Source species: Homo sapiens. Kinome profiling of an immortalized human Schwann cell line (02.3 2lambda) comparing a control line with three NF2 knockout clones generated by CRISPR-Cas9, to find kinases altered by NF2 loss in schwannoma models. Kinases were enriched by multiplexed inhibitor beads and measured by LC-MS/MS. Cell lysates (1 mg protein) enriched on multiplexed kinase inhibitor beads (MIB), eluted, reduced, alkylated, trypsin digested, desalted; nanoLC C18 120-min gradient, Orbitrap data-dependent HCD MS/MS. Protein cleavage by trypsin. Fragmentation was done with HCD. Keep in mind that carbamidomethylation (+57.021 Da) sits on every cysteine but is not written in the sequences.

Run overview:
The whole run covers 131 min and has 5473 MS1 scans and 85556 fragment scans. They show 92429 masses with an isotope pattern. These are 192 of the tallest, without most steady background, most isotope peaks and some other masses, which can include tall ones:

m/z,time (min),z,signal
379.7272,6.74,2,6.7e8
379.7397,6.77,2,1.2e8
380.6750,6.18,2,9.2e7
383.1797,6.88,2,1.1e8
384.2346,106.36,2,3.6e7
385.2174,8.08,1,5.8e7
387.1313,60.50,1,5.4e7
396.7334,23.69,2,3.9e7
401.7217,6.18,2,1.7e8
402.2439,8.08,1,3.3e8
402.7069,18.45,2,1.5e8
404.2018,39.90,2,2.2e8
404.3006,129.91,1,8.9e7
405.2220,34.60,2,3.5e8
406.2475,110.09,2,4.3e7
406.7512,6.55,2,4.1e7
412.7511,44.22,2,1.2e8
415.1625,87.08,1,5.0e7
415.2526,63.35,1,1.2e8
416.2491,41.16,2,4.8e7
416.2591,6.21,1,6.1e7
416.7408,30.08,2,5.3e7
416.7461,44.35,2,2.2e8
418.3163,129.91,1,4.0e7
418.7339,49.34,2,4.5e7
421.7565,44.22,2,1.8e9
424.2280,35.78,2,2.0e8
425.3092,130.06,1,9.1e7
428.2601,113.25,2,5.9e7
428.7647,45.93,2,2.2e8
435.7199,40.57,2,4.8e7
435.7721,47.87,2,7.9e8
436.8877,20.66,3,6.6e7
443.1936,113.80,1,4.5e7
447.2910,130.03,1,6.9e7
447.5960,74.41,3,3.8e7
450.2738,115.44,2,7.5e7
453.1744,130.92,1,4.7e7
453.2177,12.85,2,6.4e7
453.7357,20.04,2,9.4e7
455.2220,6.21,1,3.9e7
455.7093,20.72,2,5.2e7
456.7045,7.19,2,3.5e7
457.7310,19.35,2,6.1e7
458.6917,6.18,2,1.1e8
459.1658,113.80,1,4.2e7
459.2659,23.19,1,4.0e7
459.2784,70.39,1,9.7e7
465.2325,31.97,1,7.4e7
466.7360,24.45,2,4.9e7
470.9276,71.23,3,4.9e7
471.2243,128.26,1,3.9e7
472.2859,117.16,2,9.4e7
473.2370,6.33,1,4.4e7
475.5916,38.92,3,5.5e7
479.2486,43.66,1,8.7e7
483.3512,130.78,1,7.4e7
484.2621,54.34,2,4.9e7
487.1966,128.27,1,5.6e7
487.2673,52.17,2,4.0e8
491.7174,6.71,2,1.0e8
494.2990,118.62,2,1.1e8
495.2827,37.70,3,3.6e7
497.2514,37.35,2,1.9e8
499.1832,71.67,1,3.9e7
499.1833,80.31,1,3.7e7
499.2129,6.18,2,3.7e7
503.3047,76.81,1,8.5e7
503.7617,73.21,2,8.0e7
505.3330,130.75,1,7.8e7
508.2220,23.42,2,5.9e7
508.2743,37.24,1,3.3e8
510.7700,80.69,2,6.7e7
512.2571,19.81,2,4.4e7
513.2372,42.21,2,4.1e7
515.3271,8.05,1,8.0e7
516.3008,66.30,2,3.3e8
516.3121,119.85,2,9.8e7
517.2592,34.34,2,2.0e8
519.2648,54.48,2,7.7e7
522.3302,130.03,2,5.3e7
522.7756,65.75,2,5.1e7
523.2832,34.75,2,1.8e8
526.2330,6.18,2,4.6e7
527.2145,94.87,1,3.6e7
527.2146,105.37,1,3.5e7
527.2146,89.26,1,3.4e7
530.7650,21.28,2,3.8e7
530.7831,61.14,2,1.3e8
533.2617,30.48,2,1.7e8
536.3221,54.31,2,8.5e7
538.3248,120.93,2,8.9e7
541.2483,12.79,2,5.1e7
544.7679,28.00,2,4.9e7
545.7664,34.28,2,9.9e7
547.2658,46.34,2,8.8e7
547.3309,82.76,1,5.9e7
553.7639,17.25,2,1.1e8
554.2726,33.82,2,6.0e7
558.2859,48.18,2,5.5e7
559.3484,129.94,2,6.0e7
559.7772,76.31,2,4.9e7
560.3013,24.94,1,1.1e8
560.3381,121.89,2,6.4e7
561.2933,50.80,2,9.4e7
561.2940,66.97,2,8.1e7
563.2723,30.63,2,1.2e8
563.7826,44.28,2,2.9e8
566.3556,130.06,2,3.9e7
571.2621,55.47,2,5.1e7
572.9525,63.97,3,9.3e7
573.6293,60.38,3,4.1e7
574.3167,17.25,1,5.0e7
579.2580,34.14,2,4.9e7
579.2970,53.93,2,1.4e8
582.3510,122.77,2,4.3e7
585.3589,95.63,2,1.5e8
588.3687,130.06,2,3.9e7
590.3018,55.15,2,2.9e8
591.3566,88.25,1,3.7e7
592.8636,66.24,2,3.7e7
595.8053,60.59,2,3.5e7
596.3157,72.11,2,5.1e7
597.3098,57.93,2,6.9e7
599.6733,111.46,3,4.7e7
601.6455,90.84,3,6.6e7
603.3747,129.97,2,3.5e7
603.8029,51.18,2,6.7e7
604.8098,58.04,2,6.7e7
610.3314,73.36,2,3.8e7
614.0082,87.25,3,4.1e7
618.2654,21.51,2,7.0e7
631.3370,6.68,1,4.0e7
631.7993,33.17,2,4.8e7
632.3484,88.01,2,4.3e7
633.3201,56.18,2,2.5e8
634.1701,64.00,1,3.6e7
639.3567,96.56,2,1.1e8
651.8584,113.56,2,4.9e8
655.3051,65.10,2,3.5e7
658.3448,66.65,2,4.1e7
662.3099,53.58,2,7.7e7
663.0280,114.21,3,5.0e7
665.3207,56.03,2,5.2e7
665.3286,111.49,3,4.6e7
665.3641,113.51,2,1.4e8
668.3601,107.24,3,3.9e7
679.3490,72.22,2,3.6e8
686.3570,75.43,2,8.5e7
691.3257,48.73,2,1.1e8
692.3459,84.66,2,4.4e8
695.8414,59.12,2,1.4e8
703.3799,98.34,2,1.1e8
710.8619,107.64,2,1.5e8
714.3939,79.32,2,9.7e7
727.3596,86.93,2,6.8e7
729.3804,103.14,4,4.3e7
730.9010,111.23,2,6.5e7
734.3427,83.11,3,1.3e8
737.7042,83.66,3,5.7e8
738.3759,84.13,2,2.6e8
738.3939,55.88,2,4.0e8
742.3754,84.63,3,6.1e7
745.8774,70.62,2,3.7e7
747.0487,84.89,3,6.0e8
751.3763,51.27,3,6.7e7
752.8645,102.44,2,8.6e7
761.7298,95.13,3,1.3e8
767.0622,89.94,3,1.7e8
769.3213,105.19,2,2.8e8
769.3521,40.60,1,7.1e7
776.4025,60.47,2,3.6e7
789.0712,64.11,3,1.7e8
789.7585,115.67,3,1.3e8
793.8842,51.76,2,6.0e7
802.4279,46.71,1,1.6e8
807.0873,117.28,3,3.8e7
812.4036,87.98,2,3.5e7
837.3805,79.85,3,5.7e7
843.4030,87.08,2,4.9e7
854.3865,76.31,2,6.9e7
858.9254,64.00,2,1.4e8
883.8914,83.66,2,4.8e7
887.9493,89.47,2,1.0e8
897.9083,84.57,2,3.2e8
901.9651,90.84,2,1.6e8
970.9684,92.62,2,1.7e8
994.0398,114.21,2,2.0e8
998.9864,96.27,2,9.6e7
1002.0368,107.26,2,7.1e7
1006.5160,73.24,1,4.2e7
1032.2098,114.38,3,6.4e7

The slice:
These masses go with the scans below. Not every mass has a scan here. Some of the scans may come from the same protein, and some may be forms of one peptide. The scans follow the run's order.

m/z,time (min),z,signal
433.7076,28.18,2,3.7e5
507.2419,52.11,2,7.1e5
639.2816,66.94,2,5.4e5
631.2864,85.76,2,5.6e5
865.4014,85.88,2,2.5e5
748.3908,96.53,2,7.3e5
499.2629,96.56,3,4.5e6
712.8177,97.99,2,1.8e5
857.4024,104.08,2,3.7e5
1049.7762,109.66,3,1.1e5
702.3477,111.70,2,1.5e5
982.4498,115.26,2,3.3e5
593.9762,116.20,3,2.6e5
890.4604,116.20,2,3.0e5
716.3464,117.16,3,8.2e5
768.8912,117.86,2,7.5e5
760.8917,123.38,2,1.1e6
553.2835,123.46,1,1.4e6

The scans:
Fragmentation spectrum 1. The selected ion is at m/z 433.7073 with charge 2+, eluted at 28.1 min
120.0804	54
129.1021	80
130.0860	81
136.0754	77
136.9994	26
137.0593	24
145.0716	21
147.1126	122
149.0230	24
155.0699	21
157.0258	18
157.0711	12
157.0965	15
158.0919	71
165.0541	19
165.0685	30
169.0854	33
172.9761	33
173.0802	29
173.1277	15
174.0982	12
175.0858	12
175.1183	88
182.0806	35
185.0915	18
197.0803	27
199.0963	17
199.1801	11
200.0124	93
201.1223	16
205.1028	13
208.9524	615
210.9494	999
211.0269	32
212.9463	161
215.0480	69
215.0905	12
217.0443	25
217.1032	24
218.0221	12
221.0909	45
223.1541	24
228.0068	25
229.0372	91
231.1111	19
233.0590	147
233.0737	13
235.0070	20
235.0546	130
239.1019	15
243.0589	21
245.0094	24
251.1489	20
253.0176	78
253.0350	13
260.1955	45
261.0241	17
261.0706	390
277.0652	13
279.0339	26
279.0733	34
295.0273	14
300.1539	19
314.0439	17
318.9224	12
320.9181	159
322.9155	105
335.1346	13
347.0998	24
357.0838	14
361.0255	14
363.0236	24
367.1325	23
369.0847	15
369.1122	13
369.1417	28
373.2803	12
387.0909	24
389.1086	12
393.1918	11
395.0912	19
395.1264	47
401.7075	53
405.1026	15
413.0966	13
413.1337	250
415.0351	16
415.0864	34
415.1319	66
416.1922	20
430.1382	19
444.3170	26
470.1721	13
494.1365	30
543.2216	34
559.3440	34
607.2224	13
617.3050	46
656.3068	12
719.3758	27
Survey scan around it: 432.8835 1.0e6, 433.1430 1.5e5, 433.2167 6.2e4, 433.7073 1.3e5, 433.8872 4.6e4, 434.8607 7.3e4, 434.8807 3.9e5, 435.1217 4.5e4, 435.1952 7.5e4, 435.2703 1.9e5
Fragment matches: 147.11 y1 +K; 260.20 y2 +I; 373.28 y3 +L; 444.32 y4 +A; 559.34 y5 +D; 719.38 y6 +C; 494.14 b4; 607.22 b5 +L; 129.10 y1-H2O; 130.09 y1-NH3; 430.14 b4-CH4SO; 543.22 b5-CH4SO; 656.31 b6-CH4SO; 401.71 parent-CH4SO++
Shortlist: {"M(+15.99)CDALIK": "high, 90%"}
Source protein: Importin-5 (IPO5, O00410)

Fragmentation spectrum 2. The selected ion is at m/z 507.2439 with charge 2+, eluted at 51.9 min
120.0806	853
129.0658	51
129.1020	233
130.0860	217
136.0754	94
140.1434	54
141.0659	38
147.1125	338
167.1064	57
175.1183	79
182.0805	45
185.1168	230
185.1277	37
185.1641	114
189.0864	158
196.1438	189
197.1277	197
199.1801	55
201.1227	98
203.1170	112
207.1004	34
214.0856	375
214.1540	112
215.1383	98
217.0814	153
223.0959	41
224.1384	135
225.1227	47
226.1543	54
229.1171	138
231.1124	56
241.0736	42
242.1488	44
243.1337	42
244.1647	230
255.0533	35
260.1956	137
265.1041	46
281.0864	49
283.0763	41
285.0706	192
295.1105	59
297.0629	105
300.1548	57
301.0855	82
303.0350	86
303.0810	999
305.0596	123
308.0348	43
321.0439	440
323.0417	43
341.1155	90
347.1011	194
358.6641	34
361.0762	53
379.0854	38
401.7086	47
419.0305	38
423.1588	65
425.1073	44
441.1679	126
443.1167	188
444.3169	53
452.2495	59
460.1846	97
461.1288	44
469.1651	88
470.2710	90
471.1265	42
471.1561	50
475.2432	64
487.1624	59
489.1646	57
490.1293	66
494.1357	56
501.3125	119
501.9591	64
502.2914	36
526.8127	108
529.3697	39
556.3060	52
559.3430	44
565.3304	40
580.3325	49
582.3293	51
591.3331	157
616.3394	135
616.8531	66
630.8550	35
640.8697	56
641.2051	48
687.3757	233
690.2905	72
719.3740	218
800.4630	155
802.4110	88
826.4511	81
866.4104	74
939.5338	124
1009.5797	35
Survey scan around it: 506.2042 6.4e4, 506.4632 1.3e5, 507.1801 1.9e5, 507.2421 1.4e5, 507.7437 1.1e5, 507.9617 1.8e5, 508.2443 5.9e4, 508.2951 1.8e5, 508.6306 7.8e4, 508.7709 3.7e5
Relative to scan 1, this peptide measures about 147.07 Da heavier. The peaks in common include scan 1's y1, y2, y4, y5 and y6. Moved by the same mass: that scan's b4 to 641.21 (b5 here).
Fragment matches: 147.11 y1 +K; 260.20 y2 +I; 444.32 y4 +AL; 559.34 y5 +D; 719.37 y6 +C; 866.41 y7 +M(+15.99); 295.11 b2 +FM(+15.99); 641.21 b5 +CDA; 129.10 y1-H2O; 130.09 y1-NH3; 802.41 y7-CH4SO; 231.11 b2-CH4SO; 690.29 b6-CH4SO; 475.24 parent-CH4SO++; 120.08 imm F
Shortlist: {"FM(+15.99)CDALIK": "high, 95%"}
Source protein: Importin-5 (IPO5, O00410)

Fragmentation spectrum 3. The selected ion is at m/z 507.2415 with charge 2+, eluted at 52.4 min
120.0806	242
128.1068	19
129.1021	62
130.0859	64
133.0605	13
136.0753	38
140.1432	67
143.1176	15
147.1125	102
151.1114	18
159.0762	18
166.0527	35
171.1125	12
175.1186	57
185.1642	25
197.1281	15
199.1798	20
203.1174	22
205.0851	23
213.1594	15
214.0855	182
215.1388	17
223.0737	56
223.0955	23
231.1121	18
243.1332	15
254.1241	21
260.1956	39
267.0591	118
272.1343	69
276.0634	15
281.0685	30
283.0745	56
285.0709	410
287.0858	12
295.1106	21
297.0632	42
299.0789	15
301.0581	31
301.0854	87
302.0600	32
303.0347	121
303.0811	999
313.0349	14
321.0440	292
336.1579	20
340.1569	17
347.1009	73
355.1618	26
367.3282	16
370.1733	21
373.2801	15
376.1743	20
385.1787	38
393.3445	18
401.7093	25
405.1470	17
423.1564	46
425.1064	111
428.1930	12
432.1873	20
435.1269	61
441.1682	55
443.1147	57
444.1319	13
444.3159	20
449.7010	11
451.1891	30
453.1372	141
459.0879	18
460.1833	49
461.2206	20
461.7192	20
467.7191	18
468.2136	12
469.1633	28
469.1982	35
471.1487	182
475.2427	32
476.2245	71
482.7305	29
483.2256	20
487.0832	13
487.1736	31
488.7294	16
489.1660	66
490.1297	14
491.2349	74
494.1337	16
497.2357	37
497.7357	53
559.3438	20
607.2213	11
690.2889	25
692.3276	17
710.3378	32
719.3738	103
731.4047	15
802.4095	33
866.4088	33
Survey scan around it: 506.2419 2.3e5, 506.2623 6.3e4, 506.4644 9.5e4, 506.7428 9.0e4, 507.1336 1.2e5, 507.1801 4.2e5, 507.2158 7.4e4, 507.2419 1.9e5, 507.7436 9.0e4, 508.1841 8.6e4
The same precursor as scan 2. The peaks in common include that scan's b2, y1, y2, y4, y5, y6 and y7.
Fragment matches: 147.11 y1 +K; 260.20 y2 +I; 373.28 y3 +L; 444.32 y4 +A; 559.34 y5 +D; 719.37 y6 +C; 866.41 y7 +M(+15.99); 295.11 b2 +FM(+15.99); 129.10 y1-H2O; 130.09 y1-NH3; 802.41 y7-CH4SO; 231.11 b2-CH4SO; 690.29 b6-CH4SO; 475.24 parent-CH4SO++; 120.08 imm F
Shortlist: {"FM(+15.99)CDALIK": "high, 90%"}
Source protein: Importin-5 (IPO5, O00410)

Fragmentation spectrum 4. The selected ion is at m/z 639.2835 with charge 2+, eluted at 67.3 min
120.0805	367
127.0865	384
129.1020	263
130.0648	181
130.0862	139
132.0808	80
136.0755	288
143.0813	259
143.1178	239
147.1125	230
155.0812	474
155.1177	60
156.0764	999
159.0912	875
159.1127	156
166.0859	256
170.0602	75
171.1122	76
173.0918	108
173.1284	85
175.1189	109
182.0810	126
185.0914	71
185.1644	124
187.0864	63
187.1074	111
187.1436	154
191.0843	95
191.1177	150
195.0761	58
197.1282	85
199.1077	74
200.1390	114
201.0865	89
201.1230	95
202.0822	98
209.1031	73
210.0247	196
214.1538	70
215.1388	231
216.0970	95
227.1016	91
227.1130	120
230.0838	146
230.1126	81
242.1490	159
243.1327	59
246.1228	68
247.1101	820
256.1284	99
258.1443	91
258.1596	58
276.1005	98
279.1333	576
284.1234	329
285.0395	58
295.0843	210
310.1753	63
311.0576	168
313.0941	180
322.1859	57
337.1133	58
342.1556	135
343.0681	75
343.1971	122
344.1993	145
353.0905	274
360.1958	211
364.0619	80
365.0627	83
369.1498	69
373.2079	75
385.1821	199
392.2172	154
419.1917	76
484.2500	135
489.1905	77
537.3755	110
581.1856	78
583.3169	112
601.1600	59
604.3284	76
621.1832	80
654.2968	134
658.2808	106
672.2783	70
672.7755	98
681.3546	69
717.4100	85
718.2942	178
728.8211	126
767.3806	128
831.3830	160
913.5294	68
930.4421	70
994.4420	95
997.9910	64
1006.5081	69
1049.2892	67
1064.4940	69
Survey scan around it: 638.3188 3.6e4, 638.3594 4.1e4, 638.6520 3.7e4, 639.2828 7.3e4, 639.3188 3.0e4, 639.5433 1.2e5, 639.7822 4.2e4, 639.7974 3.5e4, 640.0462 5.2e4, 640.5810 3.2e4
Fragment matches: 156.08 y1 +H; 342.16 y2 +W; 489.19 y3 +M(+15.99); 718.29 y5 +TQ; 831.38 y6 +L; 994.44 y7 +Y; 155.08 b2 +GP; 284.12 b3 +E; 654.30 y5-CH4SO; 767.38 y6-CH4SO; 930.44 y7-CH4SO; 127.09 a2; 256.13 a3; 343.20 int LTQ; 136.08 imm Y; 159.09 imm W
Shortlist: {"GPEYLTQM(+15.99)WH": "very high, 99%"}
Source protein: Importin-5 (IPO5, O00410)

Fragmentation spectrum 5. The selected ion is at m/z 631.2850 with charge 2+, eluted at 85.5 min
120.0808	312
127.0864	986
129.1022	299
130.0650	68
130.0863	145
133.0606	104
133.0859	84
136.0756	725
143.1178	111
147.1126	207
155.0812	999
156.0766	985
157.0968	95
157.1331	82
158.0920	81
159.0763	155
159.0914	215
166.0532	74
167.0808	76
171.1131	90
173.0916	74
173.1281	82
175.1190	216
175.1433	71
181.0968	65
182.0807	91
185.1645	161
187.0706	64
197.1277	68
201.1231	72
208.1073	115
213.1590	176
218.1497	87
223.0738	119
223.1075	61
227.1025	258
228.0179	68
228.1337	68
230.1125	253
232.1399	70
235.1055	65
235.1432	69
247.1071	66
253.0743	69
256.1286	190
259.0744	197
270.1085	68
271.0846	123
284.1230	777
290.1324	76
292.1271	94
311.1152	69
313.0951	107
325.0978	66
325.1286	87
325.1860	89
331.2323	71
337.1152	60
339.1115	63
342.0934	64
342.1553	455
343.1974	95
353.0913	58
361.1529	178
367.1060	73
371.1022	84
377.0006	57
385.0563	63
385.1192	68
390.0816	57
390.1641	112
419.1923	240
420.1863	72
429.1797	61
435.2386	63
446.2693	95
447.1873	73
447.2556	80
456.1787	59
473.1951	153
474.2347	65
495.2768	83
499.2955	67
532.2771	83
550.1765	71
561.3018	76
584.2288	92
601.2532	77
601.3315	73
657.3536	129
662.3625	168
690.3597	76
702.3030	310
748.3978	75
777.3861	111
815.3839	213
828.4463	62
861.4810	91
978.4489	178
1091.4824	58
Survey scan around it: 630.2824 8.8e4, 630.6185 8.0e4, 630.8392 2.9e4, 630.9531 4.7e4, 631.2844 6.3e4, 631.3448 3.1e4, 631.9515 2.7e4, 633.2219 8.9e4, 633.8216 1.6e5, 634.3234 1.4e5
Against scan 4, this peptide measures about 16.00 Da lighter. Recurring here: scan 4's b2, b3, y1 and y2. Shifted by that mass: that scan's y3 to 473.20, y5 to 702.30, y6 to 815.38, y7 to 978.45.
Fragment matches: 156.08 y1 +H; 342.16 y2 +W; 473.20 y3 +M; 601.25 y4 +Q; 702.30 y5 +T; 815.38 y6 +L; 978.45 y7 +Y; 155.08 b2 +GP; 284.12 b3 +E; 447.19 b4 +Y; 584.23 y4-NH3; 429.18 b4-H2O; 127.09 a2; 256.13 a3; 419.19 a4; 227.10 int PE; 230.11 int TQ; 325.19 int LTQ-H2O; 343.20 int LTQ; 361.15 int TQM; 390.16 int PEY; 474.23 int LTQM; 136.08 imm Y; 159.09 imm W
Shortlist: {"GPEYLTQMWH": "very high, 99%"}
Source protein: Importin-5 (IPO5, O00410)

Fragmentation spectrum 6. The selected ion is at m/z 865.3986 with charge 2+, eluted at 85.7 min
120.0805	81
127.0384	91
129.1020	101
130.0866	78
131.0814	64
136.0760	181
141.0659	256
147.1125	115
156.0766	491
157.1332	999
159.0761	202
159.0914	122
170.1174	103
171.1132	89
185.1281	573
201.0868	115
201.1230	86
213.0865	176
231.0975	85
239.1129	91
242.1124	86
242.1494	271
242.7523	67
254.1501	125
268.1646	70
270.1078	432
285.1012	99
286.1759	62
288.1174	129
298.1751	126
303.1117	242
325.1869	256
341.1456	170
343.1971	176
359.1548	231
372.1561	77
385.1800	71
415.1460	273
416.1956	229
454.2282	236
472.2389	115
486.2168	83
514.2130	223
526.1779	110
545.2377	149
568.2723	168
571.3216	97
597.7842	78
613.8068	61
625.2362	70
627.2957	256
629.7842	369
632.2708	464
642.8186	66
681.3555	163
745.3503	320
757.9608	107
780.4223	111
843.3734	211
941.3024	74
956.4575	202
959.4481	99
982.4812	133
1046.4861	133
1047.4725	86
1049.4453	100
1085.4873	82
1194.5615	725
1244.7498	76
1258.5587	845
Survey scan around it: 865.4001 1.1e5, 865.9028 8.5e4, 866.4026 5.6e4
Fragment matches: 156.08 y1 +H; 303.11 y2 +M(+15.99); 416.20 y3 +I; 545.24 y4 +E; 632.27 y5 +S; 745.35 y6 +L; 959.45 y8 +DV; 1046.49 y9 +S; 1258.56 y11 +PD; 629.78 y11++; 185.13 b2 +AI; 242.15 b3 +G; 343.20 b4 +T; 472.24 b5 +E; 239.11 y2-CH4SO; 285.10 y2-H2O; 568.27 y5-CH4SO; 681.36 y6-CH4SO; 780.42 y7-CH4SO; 982.48 y9-CH4SO; 1194.56 y11-CH4SO; 597.78 y11-CH4SO++; 325.19 b4-H2O; 454.23 b5-H2O; 157.13 a2; 131.08 int GT-CO; 141.07 int GT-H2O; 159.08 int GT; 171.11 int IG; 201.12 int LS; 213.09 int PD; 231.10 int TE; 270.11 int GTE-H2O; 288.12 int GTE; 415.15 int PDSD; 514.21 int PDSDV; 627.30 int PDSDVL
Shortlist: {"AIGTEPDSDVLSEIM(+15.99)H": "very high, 99%"}
Source protein: Importin-5 (IPO5, O00410)

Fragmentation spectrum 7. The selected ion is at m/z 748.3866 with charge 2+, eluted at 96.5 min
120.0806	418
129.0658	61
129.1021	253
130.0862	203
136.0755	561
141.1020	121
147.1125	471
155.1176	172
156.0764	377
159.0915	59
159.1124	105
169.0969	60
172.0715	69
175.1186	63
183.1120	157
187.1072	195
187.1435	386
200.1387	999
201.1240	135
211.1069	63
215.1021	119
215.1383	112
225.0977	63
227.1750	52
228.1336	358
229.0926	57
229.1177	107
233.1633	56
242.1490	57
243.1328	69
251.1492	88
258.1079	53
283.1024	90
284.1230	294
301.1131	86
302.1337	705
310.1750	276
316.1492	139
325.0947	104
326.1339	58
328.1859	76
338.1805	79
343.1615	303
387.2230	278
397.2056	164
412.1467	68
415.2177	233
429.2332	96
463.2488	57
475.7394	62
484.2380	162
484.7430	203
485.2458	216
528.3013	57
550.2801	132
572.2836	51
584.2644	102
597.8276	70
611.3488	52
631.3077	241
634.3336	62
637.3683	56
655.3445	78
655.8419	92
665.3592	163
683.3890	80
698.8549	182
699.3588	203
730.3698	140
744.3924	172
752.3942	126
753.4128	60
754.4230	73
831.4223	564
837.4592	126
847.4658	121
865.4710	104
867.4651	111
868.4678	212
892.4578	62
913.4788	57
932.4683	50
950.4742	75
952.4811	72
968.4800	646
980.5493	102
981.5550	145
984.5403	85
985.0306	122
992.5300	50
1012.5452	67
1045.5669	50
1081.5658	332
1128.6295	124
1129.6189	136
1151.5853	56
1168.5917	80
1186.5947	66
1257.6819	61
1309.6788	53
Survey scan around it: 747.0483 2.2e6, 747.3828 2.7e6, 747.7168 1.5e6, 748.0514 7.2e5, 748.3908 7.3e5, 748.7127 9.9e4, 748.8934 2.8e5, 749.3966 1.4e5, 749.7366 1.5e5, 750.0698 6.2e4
Fragment matches: 147.11 y1 +K; 310.18 y2 +Y; 397.21 y3 +S; 484.24 y4 +S; 631.31 y5 +F; 744.39 y6 +I; 831.42 y7 +S; 968.48 y8 +H; 484.74 y8++; 1081.57 y9 +L; 597.83 y10++ +I; 1309.68 y11 +D; 655.34 y11++; 698.85 y12++ +S; 187.11 b2 +VS; 302.13 b3 +D; 415.22 b4 +I; 528.30 b5 +L; 665.36 b6 +H; 752.39 b7 +S; 865.47 b8 +I; 1012.55 b9 +F; 129.10 y1-H2O; 130.09 y1-NH3; 950.47 y8-H2O; 475.74 y8-H2O++; 169.10 b2-H2O; 284.12 b3-H2O; 847.47 b8-H2O; 1168.59 b11-H2O; 159.11 a2; 387.22 a4; 637.37 a6; 183.11 int SI-H2O; 201.12 int SI; 225.10 int HS; 227.18 int IL; 229.12 int DI; 251.15 int LH; 316.15 int SDI; 338.18 int LHS; 429.23 int SDIL; 485.25 int HSIF; 120.08 imm F; 136.08 imm Y; 655.84 y11++ isotope; 699.36 y12++ isotope
Shortlist: {"VSDILHSIFSSYK": "high, 90%"}
Source protein: Importin-5 (IPO5, O00410)

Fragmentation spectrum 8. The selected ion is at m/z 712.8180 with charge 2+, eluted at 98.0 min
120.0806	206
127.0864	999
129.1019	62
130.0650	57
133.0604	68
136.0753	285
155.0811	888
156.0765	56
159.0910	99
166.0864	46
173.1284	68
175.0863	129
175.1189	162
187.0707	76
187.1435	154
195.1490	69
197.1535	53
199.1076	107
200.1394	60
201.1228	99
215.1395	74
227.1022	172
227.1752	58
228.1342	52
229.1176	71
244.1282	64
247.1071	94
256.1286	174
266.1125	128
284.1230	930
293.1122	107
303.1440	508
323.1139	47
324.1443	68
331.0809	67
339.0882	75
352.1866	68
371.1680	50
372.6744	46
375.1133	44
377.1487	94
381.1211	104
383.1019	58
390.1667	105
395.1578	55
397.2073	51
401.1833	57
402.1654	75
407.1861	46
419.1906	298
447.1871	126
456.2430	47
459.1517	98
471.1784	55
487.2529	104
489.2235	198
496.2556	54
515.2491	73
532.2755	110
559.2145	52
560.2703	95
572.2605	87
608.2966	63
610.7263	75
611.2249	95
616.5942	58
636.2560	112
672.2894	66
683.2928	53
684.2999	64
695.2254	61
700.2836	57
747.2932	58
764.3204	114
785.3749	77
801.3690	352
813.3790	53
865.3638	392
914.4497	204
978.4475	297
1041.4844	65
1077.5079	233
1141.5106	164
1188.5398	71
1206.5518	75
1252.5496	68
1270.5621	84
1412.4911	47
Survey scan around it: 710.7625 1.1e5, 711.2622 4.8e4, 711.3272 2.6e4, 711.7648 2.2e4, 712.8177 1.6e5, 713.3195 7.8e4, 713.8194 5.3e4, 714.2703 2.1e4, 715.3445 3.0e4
Compared with scan 4, the neutral mass is about 147.07 Da heavier. The peaks in common include scan 4's b2 and b3. Shifted by that mass: that scan's y1 to 303.14 (y2 here), y2 to 489.22 (y3 here), y3 to 636.26 (y4 here), y5 to 865.36 (y6 here), y6 to 978.45 (y7 here).
Fragment matches: 166.09 y1 +F; 303.14 y2 +H; 489.22 y3 +W; 636.26 y4 +M(+15.99); 764.32 y5 +Q; 865.36 y6 +T; 978.45 y7 +L; 1141.51 y8 +Y; 1270.56 y9 +E; 684.30 y10++ +P; 155.08 b2 +GP; 284.12 b3 +E; 447.19 b4 +Y; 560.27 b5 +L; 572.26 y4-CH4SO; 747.29 y5-NH3; 801.37 y6-CH4SO; 914.45 y7-CH4SO; 1077.51 y8-CH4SO; 1206.55 y9-CH4SO; 1252.55 y9-H2O; 266.11 b3-H2O; 127.09 a2; 256.13 a3; 419.19 a4; 532.28 a5; 187.14 int LT-CO; 199.11 int PE-CO; 215.14 int LT; 227.10 int PE; 293.11 int EY; 324.14 int WH; 377.15 int TQM(+15.99); 390.17 int PEY; 471.18 int M(+15.99)WH; 120.08 imm F; 136.08 imm Y; 159.09 imm W
Shortlist: {"GPEYLTQM(+15.99)WHF": "very high, 99%"}
Source protein: Importin-5 (IPO5, O00410)

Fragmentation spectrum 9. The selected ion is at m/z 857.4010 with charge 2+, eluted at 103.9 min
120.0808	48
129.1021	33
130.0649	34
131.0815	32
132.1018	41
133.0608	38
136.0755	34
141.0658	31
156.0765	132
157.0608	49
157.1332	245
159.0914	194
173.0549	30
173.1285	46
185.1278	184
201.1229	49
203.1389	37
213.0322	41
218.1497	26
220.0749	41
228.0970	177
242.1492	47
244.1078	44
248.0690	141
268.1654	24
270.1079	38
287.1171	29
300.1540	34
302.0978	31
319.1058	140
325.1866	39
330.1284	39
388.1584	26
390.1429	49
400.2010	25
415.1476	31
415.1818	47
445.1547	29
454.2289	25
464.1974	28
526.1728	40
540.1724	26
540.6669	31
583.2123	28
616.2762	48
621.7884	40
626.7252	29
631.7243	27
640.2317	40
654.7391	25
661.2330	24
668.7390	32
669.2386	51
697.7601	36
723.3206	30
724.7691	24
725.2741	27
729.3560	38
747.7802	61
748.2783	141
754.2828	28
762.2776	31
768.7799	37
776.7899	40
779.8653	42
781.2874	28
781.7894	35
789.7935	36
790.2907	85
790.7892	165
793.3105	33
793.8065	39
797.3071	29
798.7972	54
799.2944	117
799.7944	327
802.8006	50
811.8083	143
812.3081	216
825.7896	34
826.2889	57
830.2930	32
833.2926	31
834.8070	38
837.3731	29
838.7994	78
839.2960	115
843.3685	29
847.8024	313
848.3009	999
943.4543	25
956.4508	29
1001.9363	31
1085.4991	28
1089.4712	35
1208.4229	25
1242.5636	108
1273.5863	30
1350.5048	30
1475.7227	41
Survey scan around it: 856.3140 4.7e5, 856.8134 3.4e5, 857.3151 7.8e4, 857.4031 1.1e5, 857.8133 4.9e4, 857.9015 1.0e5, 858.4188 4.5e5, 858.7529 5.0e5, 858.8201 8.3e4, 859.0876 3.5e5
Compared with scan 6, the neutral mass is about 16.00 Da lighter. Recurring here: scan 6's b2, b3 and y1. Shifted by that mass: that scan's y2 to 287.12, y3 to 400.20, y5 to 616.28, y6 to 729.36, y8 to 943.45.
Fragment matches: 156.08 y1 +H; 287.12 y2 +M; 400.20 y3 +I; 616.28 y5 +SE; 729.36 y6 +L; 943.45 y8 +DV; 1242.56 y11 +PDS; 621.79 y11++; 185.13 b2 +AI; 242.15 b3 +G; 325.19 b4-H2O; 454.23 b5-H2O; 157.13 a2
Shortlist: {"AIGTEPDSDVLSEIMH": "high, 90%"}
Source protein: Importin-5 (IPO5, O00410)

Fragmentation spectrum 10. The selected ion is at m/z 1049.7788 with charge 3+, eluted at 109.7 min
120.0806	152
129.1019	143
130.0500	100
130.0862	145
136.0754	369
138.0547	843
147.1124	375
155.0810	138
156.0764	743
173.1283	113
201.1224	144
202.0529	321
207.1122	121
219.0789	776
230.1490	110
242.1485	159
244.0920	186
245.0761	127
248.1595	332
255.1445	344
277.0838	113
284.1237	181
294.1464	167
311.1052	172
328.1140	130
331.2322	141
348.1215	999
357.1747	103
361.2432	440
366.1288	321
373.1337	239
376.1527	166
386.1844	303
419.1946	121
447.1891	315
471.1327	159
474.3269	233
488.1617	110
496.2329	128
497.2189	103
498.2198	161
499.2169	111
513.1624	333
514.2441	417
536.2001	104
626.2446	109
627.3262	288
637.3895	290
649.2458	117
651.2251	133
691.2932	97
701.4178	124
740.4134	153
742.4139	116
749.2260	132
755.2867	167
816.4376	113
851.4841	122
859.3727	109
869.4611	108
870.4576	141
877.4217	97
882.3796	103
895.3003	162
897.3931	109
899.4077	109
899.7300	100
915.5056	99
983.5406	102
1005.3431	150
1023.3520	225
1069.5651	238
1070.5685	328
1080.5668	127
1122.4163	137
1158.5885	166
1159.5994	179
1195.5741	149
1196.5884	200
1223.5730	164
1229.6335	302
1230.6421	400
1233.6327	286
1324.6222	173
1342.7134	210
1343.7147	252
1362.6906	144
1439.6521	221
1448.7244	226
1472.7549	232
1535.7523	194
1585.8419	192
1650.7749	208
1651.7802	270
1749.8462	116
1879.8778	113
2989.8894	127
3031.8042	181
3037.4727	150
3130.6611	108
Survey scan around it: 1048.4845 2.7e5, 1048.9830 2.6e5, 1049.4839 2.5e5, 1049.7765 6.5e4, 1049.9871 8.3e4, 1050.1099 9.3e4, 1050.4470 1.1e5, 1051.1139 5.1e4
Fragment matches: 147.11 y1 +K; 248.16 y2 +T; 361.24 y3 +L; 474.33 y4 +I; 637.39 y5 +Y; 851.48 y7 +DV; 1195.57 y10 +DDN; 1324.62 y11 +E; 1439.65 y12 +D; 244.09 b2 +QD; 373.13 b3 +E; 488.16 b4 +D; 651.23 b5 +Y; 895.30 b7 +DE; 1023.35 b8 +Q; 1122.42 b9 +V; 129.10 y1-H2O; 130.09 y1-NH3; 230.15 y2-H2O; 471.13 b4-NH3; 749.23 b6-NH3; 1005.34 b8-H2O; 357.17 int EQV; 536.20 int YDEQ; 136.08 imm Y
Shortlist: {"QDEDYDEQVEESLQDEDDNDVYILTK": "very high, 99%"}
Source protein: Importin-5 (IPO5, O00410)

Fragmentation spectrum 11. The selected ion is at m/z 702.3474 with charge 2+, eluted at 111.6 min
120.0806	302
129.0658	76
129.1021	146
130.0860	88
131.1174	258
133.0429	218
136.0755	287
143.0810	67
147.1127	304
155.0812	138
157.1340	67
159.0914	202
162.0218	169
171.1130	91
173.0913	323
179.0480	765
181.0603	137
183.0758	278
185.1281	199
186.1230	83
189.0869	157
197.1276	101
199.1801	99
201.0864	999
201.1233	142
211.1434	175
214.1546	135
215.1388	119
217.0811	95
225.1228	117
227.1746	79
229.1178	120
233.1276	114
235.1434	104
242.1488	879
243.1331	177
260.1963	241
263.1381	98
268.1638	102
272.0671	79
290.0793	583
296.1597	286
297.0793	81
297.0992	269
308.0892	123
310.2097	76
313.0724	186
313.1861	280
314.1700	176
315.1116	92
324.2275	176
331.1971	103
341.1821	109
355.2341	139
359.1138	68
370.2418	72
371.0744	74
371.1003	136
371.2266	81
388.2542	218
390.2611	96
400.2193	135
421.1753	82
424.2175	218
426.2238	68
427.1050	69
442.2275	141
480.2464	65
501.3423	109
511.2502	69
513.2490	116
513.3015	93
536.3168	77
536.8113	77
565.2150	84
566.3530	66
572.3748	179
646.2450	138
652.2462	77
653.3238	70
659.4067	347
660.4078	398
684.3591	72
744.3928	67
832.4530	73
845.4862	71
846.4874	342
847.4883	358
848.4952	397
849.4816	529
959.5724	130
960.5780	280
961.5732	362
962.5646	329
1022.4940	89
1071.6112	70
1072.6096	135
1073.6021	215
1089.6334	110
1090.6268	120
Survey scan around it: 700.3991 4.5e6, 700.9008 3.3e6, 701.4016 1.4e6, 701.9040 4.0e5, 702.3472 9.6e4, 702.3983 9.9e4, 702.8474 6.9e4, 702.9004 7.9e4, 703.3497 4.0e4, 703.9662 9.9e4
Fragment matches: 179.05 y1 +C; 308.09 y2 +E; 421.18 y3 +L; 744.39 y6 +PLL; 171.11 b2 +VA; 242.15 b3 +A; 313.19 b4 +A; 442.23 b5 +E; 290.08 y2-H2O; 424.22 b5-H2O; 511.25 b6-H2O; 214.15 a3; 133.04 imm C(cam)
Shortlist: {"VAAAESMPLLLEC": "very high, 99%"}
Source protein: Importin-5 (IPO5, O00410)

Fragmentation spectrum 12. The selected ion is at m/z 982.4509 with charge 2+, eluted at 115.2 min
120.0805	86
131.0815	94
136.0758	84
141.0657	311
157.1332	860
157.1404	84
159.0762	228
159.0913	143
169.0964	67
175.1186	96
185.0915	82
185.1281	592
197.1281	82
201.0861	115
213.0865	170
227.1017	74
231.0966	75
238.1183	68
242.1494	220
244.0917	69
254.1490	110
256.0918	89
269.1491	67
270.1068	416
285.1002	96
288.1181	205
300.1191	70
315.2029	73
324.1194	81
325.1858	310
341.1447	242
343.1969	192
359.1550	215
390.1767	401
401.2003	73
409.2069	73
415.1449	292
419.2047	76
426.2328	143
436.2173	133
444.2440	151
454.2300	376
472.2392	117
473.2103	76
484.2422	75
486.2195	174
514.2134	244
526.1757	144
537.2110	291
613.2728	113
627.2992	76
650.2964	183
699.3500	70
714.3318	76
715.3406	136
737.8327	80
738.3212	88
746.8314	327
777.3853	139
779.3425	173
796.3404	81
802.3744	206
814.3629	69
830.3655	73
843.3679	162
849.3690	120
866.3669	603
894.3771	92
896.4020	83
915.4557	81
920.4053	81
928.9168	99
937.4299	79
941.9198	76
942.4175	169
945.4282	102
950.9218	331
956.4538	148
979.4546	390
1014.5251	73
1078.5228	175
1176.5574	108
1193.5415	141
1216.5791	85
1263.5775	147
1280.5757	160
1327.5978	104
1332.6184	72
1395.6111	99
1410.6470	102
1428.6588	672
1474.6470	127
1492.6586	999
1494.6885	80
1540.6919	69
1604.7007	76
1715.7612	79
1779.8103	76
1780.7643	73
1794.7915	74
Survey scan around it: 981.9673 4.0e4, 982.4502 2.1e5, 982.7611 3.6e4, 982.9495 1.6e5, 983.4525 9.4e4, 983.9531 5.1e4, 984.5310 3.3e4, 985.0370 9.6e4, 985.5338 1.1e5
Relative to scan 6, this peptide measures about 234.10 Da heavier. Shared peaks include scan 6's b2, b3, b4 and b5. Shifted by that mass: scan 6's y1 to 390.18 (y3 here), y2 to 537.21 (y4 here), y3 to 650.30 (y5 here), y4 to 779.34 (y6 here), y5 to 866.37 (y7 here).
Fragment matches: 390.18 y3 +HSF; 537.21 y4 +M(+15.99); 650.30 y5 +I; 779.34 y6 +E; 866.37 y7 +S; 979.45 y8 +L; 1078.52 y9 +V; 1193.54 y10 +D; 1280.58 y11 +S; 1395.61 y12 +D; 1492.66 y13 +P; 746.83 y13++; 185.13 b2 +AI; 242.15 b3 +G; 343.20 b4 +T; 472.24 b5 +E; 473.21 y4-CH4SO; 715.34 y6-CH4SO; 802.37 y7-CH4SO; 915.46 y8-CH4SO; 1014.53 y9-CH4SO; 1216.58 y11-CH4SO; 1428.66 y13-CH4SO; 1474.65 y13-H2O; 737.83 y13-H2O++; 1715.76 y16-CH4SO; 325.19 b4-H2O; 454.23 b5-H2O; 157.13 a2; 315.20 a4; 444.24 a5; 131.08 int GT-CO; 141.07 int GT-H2O; 159.08 int GT; 185.09 int PD-CO; 213.09 int PD; 227.10 int EP; 231.10 int TE; 270.11 int GTE-H2O; 285.10 int M(+15.99)H; 288.12 int GTE; 300.12 int PDS; 401.20 int IGTE; 415.14 int PDSD; 514.21 int PDSDV; 627.30 int PDSDVL; 120.08 imm F
Shortlist: {"AIGTEPDSDVLSEIM(+15.99)HSF": "very high, 99%"}
Source protein: Importin-5 (IPO5, O00410)

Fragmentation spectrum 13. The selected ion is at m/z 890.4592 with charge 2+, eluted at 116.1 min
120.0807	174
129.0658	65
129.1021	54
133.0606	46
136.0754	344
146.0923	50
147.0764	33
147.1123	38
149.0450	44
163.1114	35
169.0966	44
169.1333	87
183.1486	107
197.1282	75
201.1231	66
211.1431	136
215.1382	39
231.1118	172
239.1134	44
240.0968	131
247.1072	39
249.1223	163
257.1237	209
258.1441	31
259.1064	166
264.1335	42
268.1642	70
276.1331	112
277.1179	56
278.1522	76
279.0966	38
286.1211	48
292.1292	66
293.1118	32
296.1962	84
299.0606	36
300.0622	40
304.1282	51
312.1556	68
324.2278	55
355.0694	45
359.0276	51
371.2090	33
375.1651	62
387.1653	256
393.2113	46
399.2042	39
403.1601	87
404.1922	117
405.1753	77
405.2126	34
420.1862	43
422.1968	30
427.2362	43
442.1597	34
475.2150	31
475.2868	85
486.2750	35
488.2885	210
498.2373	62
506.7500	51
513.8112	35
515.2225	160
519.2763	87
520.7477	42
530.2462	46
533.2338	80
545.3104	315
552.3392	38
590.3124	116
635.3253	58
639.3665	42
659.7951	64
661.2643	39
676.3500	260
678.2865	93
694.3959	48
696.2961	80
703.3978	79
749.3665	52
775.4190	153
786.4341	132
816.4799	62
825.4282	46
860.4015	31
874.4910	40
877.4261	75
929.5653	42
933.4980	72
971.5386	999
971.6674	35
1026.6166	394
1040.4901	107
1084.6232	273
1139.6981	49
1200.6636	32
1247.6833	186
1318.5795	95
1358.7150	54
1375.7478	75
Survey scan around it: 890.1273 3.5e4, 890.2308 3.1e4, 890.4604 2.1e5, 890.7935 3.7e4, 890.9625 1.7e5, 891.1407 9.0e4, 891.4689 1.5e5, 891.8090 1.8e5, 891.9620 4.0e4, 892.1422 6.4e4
Fragment matches: 147.11 y1 +K; 278.15 y2 +M; 488.29 y4 +PL; 545.31 y5 +G; 676.35 y6 +M; 775.42 y7 +V; 874.49 y8 +V; 971.54 y9 +P; 486.28 y9++; 1084.62 y10 +L; 1247.68 y11 +Y; 1375.75 y12 +Q; 277.12 b2 +EF; 405.18 b3 +Q; 533.23 b4 +Q; 696.30 b5 +Y; 129.10 y1-H2O; 1358.72 y12-NH3; 259.11 b2-H2O; 387.17 b3-H2O; 515.22 b4-H2O; 678.29 b5-H2O; 249.12 a2; 169.13 int PV-CO; 183.15 int LP-CO; 197.13 int PV; 211.14 int LP; 264.13 int QY-CO; 268.16 int GPL; 276.13 int FQ; 286.12 int MGP; 292.13 int QY; 296.20 int PVV; 399.20 int MGPL; 404.19 int FQQ; 405.21 int QYL; 420.19 int QQY; 427.24 int PVVM; 120.08 imm F; 136.08 imm Y
Shortlist: {"EFQQYLPVVMGPLMK": "very high, 99%"}
Source protein: Importin-5 (IPO5, O00410)
Apparently also in the isolation window: GAQLHQNQYYDITLPLLLDSLQK/3 at m/z 891.14, with 129.07 b2; 257.12 b3; 475.29 y4; 590.31 y5; 635.33 b6; 703.40 y6; 749.37 b7; 816.48 y7; 877.43 b8; 929.57 y8; 1026.62 y9; 1040.49 b9; 1139.70 y10; 1318.58 b11

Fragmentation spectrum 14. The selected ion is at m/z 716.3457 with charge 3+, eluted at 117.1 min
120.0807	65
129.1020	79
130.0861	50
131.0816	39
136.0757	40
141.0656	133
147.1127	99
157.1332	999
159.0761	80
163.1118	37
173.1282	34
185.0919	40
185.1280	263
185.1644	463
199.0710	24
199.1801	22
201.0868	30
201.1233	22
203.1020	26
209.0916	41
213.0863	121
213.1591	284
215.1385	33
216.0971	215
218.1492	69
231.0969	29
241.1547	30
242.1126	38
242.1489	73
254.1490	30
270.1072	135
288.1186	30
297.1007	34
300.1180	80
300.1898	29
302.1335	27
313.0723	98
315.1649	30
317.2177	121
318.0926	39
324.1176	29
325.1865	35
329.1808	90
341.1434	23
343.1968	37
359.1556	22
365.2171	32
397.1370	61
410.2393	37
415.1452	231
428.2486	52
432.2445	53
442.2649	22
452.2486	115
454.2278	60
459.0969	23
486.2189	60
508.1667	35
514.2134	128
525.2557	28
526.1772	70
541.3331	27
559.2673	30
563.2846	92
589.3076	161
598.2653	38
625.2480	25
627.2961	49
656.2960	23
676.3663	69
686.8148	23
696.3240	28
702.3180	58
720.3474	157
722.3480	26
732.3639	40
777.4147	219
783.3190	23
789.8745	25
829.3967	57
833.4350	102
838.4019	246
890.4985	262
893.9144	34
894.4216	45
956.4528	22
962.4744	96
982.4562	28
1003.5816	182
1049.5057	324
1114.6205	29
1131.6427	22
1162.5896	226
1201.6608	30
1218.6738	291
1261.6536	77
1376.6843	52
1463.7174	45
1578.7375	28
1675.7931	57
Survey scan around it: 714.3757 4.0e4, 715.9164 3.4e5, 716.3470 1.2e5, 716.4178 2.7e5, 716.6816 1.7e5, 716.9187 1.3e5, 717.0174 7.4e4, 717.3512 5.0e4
Relative to scan 9, this peptide measures about 433.23 Da heavier. Recurring here: that scan's b2 and b3. Moved by the same mass: scan 9's y1 to 589.31 (y5 here), y2 to 720.35 (y6 here), y3 to 833.44 (y7 here), y5 to 1049.51 (y9 here), y6 to 1162.59 (y10 here).
Fragment matches: 147.11 y1 +K; 218.15 y2 +A; 365.22 y3 +F; 452.25 y4 +S; 589.31 y5 +H; 720.35 y6 +M; 833.44 y7 +I; 962.47 y8 +E; 1049.51 y9 +S; 525.26 y9++; 1162.59 y10 +L; 1261.65 y11 +V; 1376.68 y12 +D; 1463.72 y13 +S; 732.36 y13++; 1578.74 y14 +D; 789.87 y14++; 1675.79 y15 +P; 838.40 y15++; 185.13 b2 +AI; 242.15 b3 +G; 343.20 b4 +T; 129.10 y1-H2O; 130.09 y1-NH3; 201.12 y2-NH3; 829.40 y15-H2O++; 893.91 y16-H2O++; 325.19 b4-H2O; 454.23 b5-H2O; 157.13 a2; 131.08 int GT-CO; 141.07 int GT-H2O; 159.08 int GT; 185.09 int PD-CO; 185.16 int VL-CO; 203.10 int TE-CO; 213.09 int PD; 213.16 int VL; 231.10 int TE; 270.11 int GTE-H2O; 288.12 int GTE; 300.12 int PDS; 300.19 int VLS; 302.13 int SDV; 318.09 int DSD; 415.15 int PDSD; 514.21 int PDSDV; 627.30 int PDSDVL; 120.08 imm F; 894.42 y16-H2O++ isotope
Shortlist: {"AIGTEPDSDVLSEIMHSFAK": "very high, 99%"}
Source protein: Importin-5 (IPO5, O00410)

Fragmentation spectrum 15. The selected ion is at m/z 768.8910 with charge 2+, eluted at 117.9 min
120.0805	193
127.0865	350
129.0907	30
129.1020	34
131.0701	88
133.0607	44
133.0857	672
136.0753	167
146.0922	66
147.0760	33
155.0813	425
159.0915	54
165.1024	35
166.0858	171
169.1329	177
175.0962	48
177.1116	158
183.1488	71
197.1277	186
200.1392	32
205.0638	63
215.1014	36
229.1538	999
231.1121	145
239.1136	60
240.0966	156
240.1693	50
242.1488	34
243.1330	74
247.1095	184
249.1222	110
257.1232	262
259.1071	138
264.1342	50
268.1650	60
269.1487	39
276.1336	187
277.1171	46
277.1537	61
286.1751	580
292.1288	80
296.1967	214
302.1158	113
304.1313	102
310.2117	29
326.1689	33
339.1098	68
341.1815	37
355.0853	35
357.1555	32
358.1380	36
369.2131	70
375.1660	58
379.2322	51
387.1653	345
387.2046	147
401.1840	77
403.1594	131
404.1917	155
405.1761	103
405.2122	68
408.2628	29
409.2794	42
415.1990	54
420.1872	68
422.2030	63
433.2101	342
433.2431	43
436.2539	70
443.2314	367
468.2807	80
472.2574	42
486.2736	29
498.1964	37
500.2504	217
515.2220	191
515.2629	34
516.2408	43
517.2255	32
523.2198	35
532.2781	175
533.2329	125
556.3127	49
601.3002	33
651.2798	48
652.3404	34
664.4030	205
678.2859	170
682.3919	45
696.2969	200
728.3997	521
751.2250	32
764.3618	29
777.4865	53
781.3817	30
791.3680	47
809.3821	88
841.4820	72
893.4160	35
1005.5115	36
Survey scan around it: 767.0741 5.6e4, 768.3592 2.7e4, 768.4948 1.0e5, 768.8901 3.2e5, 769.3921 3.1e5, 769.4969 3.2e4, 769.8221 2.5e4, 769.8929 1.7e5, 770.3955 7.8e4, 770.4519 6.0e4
Against scan 13, the neutral mass is about 243.14 Da lighter. Shared peaks include that scan's b2, b3, b4 and b5. Moved by the same mass: that scan's y6 to 433.21 (y4 here), y7 to 532.28 (y5 here), y9 to 728.40 (y7 here), y10 to 841.48 (y8 here).
Fragment matches: 229.15 y2 +PL; 286.18 y3 +G; 433.21 y4 +M(+15.99); 532.28 y5 +V; 728.40 y7 +PV; 841.48 y8 +L; 277.12 b2 +EF; 405.18 b3 +Q; 533.23 b4 +Q; 696.30 b5 +Y; 809.38 b6 +L; 268.17 y3-H2O; 369.21 y4-CH4SO; 415.20 y4-H2O; 468.28 y5-CH4SO; 664.40 y7-CH4SO; 777.49 y8-CH4SO; 259.11 b2-H2O; 387.17 b3-H2O; 515.22 b4-H2O; 678.29 b5-H2O; 791.37 b6-H2O; 249.12 a2; 781.38 a6; 296.20 int PVV; 302.12 int M(+15.99)GP; 304.13 int VM(+15.99)G; 310.21 int LPV; 401.18 int VM(+15.99)GP; 404.19 int FQQ; 405.21 int QYL; 409.28 int LPVV; 420.19 int QQY; 443.23 int PVVM(+15.99); 500.25 int PVVM(+15.99)G; 120.08 imm F; 136.08 imm Y
Shortlist: {"EFQQYLPVVM(+15.99)GPL": "very high, 99%"}
Source protein: Importin-5 (IPO5, O00410)

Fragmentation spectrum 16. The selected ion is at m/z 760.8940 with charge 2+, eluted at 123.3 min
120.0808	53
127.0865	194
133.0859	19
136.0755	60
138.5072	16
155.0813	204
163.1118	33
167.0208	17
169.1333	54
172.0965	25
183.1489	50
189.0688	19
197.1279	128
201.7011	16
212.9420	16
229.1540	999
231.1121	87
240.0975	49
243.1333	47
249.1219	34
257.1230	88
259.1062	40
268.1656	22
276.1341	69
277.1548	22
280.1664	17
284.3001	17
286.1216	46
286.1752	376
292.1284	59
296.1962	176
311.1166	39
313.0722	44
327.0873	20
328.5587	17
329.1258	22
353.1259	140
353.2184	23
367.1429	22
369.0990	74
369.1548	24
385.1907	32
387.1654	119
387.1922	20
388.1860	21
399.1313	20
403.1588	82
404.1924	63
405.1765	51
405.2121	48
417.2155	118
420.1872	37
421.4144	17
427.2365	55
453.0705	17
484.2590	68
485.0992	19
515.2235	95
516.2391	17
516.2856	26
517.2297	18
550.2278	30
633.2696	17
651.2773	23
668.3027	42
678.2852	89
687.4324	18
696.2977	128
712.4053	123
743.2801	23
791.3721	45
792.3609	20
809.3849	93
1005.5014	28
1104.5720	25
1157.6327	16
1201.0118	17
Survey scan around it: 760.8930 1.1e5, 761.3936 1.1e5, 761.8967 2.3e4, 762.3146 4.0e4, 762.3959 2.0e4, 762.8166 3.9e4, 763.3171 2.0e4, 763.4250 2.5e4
Against scan 15, this peptide measures about 15.99 Da lighter. The peaks in common include that scan's b3, b5, b6, y2 and y3. Shifted by that mass: scan 15's y4 to 417.22, y5 to 516.29, y7 to 712.41.
Fragment matches: 229.15 y2 +PL; 286.18 y3 +G; 417.22 y4 +M; 516.29 y5 +V; 712.41 y7 +PV; 405.18 b3 +EFQ; 696.30 b5 +QY; 809.38 b6 +L; 1005.50 b8 +PV; 1104.57 b9 +V; 268.17 y3-H2O; 259.11 b2-H2O; 387.17 b3-H2O; 515.22 b4-H2O; 678.29 b5-H2O; 791.37 b6-H2O; 792.36 b6-NH3; 249.12 a2; 668.30 a5; 127.09 int GP-CO; 155.08 int GP; 169.13 int PV-CO; 189.07 int MG; 197.13 int PV; 257.12 int QQ; 276.13 int FQ; 277.15 int YL; 286.12 int MGP; 292.13 int QY; 296.20 int PVV; 385.19 int VMGP; 404.19 int FQQ; 405.21 int QYL; 420.19 int QQY; 427.24 int PVVM; 484.26 int PVVMG; 120.08 imm F; 136.08 imm Y
Shortlist: {"EFQQYLPVVMGPL": "very high, 99%"}
Source protein: Importin-5 (IPO5, O00410)

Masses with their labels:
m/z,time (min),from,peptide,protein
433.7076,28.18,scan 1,M(+15.99)CDALIK,IPO5
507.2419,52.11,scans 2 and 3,FM(+15.99)CDALIK,IPO5
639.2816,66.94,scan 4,GPEYLTQM(+15.99)WH,IPO5
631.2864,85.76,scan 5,GPEYLTQMWH,IPO5
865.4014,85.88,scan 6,AIGTEPDSDVLSEIM(+15.99)H,IPO5
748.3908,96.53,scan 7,VSDILHSIFSSYK,IPO5
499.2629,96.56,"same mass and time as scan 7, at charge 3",VSDILHSIFSSYK,IPO5
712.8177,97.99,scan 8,GPEYLTQM(+15.99)WHF,IPO5
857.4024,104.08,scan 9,AIGTEPDSDVLSEIMH,IPO5
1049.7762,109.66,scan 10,QDEDYDEQVEESLQDEDDNDVYILTK,IPO5
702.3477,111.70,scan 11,VAAAESMPLLLEC,IPO5
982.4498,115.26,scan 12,AIGTEPDSDVLSEIM(+15.99)HSF,IPO5
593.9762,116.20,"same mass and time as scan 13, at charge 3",EFQQYLPVVMGPLMK,IPO5
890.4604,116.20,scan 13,EFQQYLPVVMGPLMK,IPO5
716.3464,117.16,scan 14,AIGTEPDSDVLSEIMHSFAK,IPO5
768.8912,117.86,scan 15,EFQQYLPVVM(+15.99)GPL,IPO5
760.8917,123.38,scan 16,EFQQYLPVVMGPL,IPO5
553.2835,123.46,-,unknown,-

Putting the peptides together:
- Scans 1, 2, 3, 4, 5, 6, 7, 8, 9, 10, 11, 12, 13, 14, 15 and 16: 12 peptides of Importin-5 (IPO5, O00410). These scans cover residues 618-632, 721-733, 738-775 and 816-854 of its 1097 residues.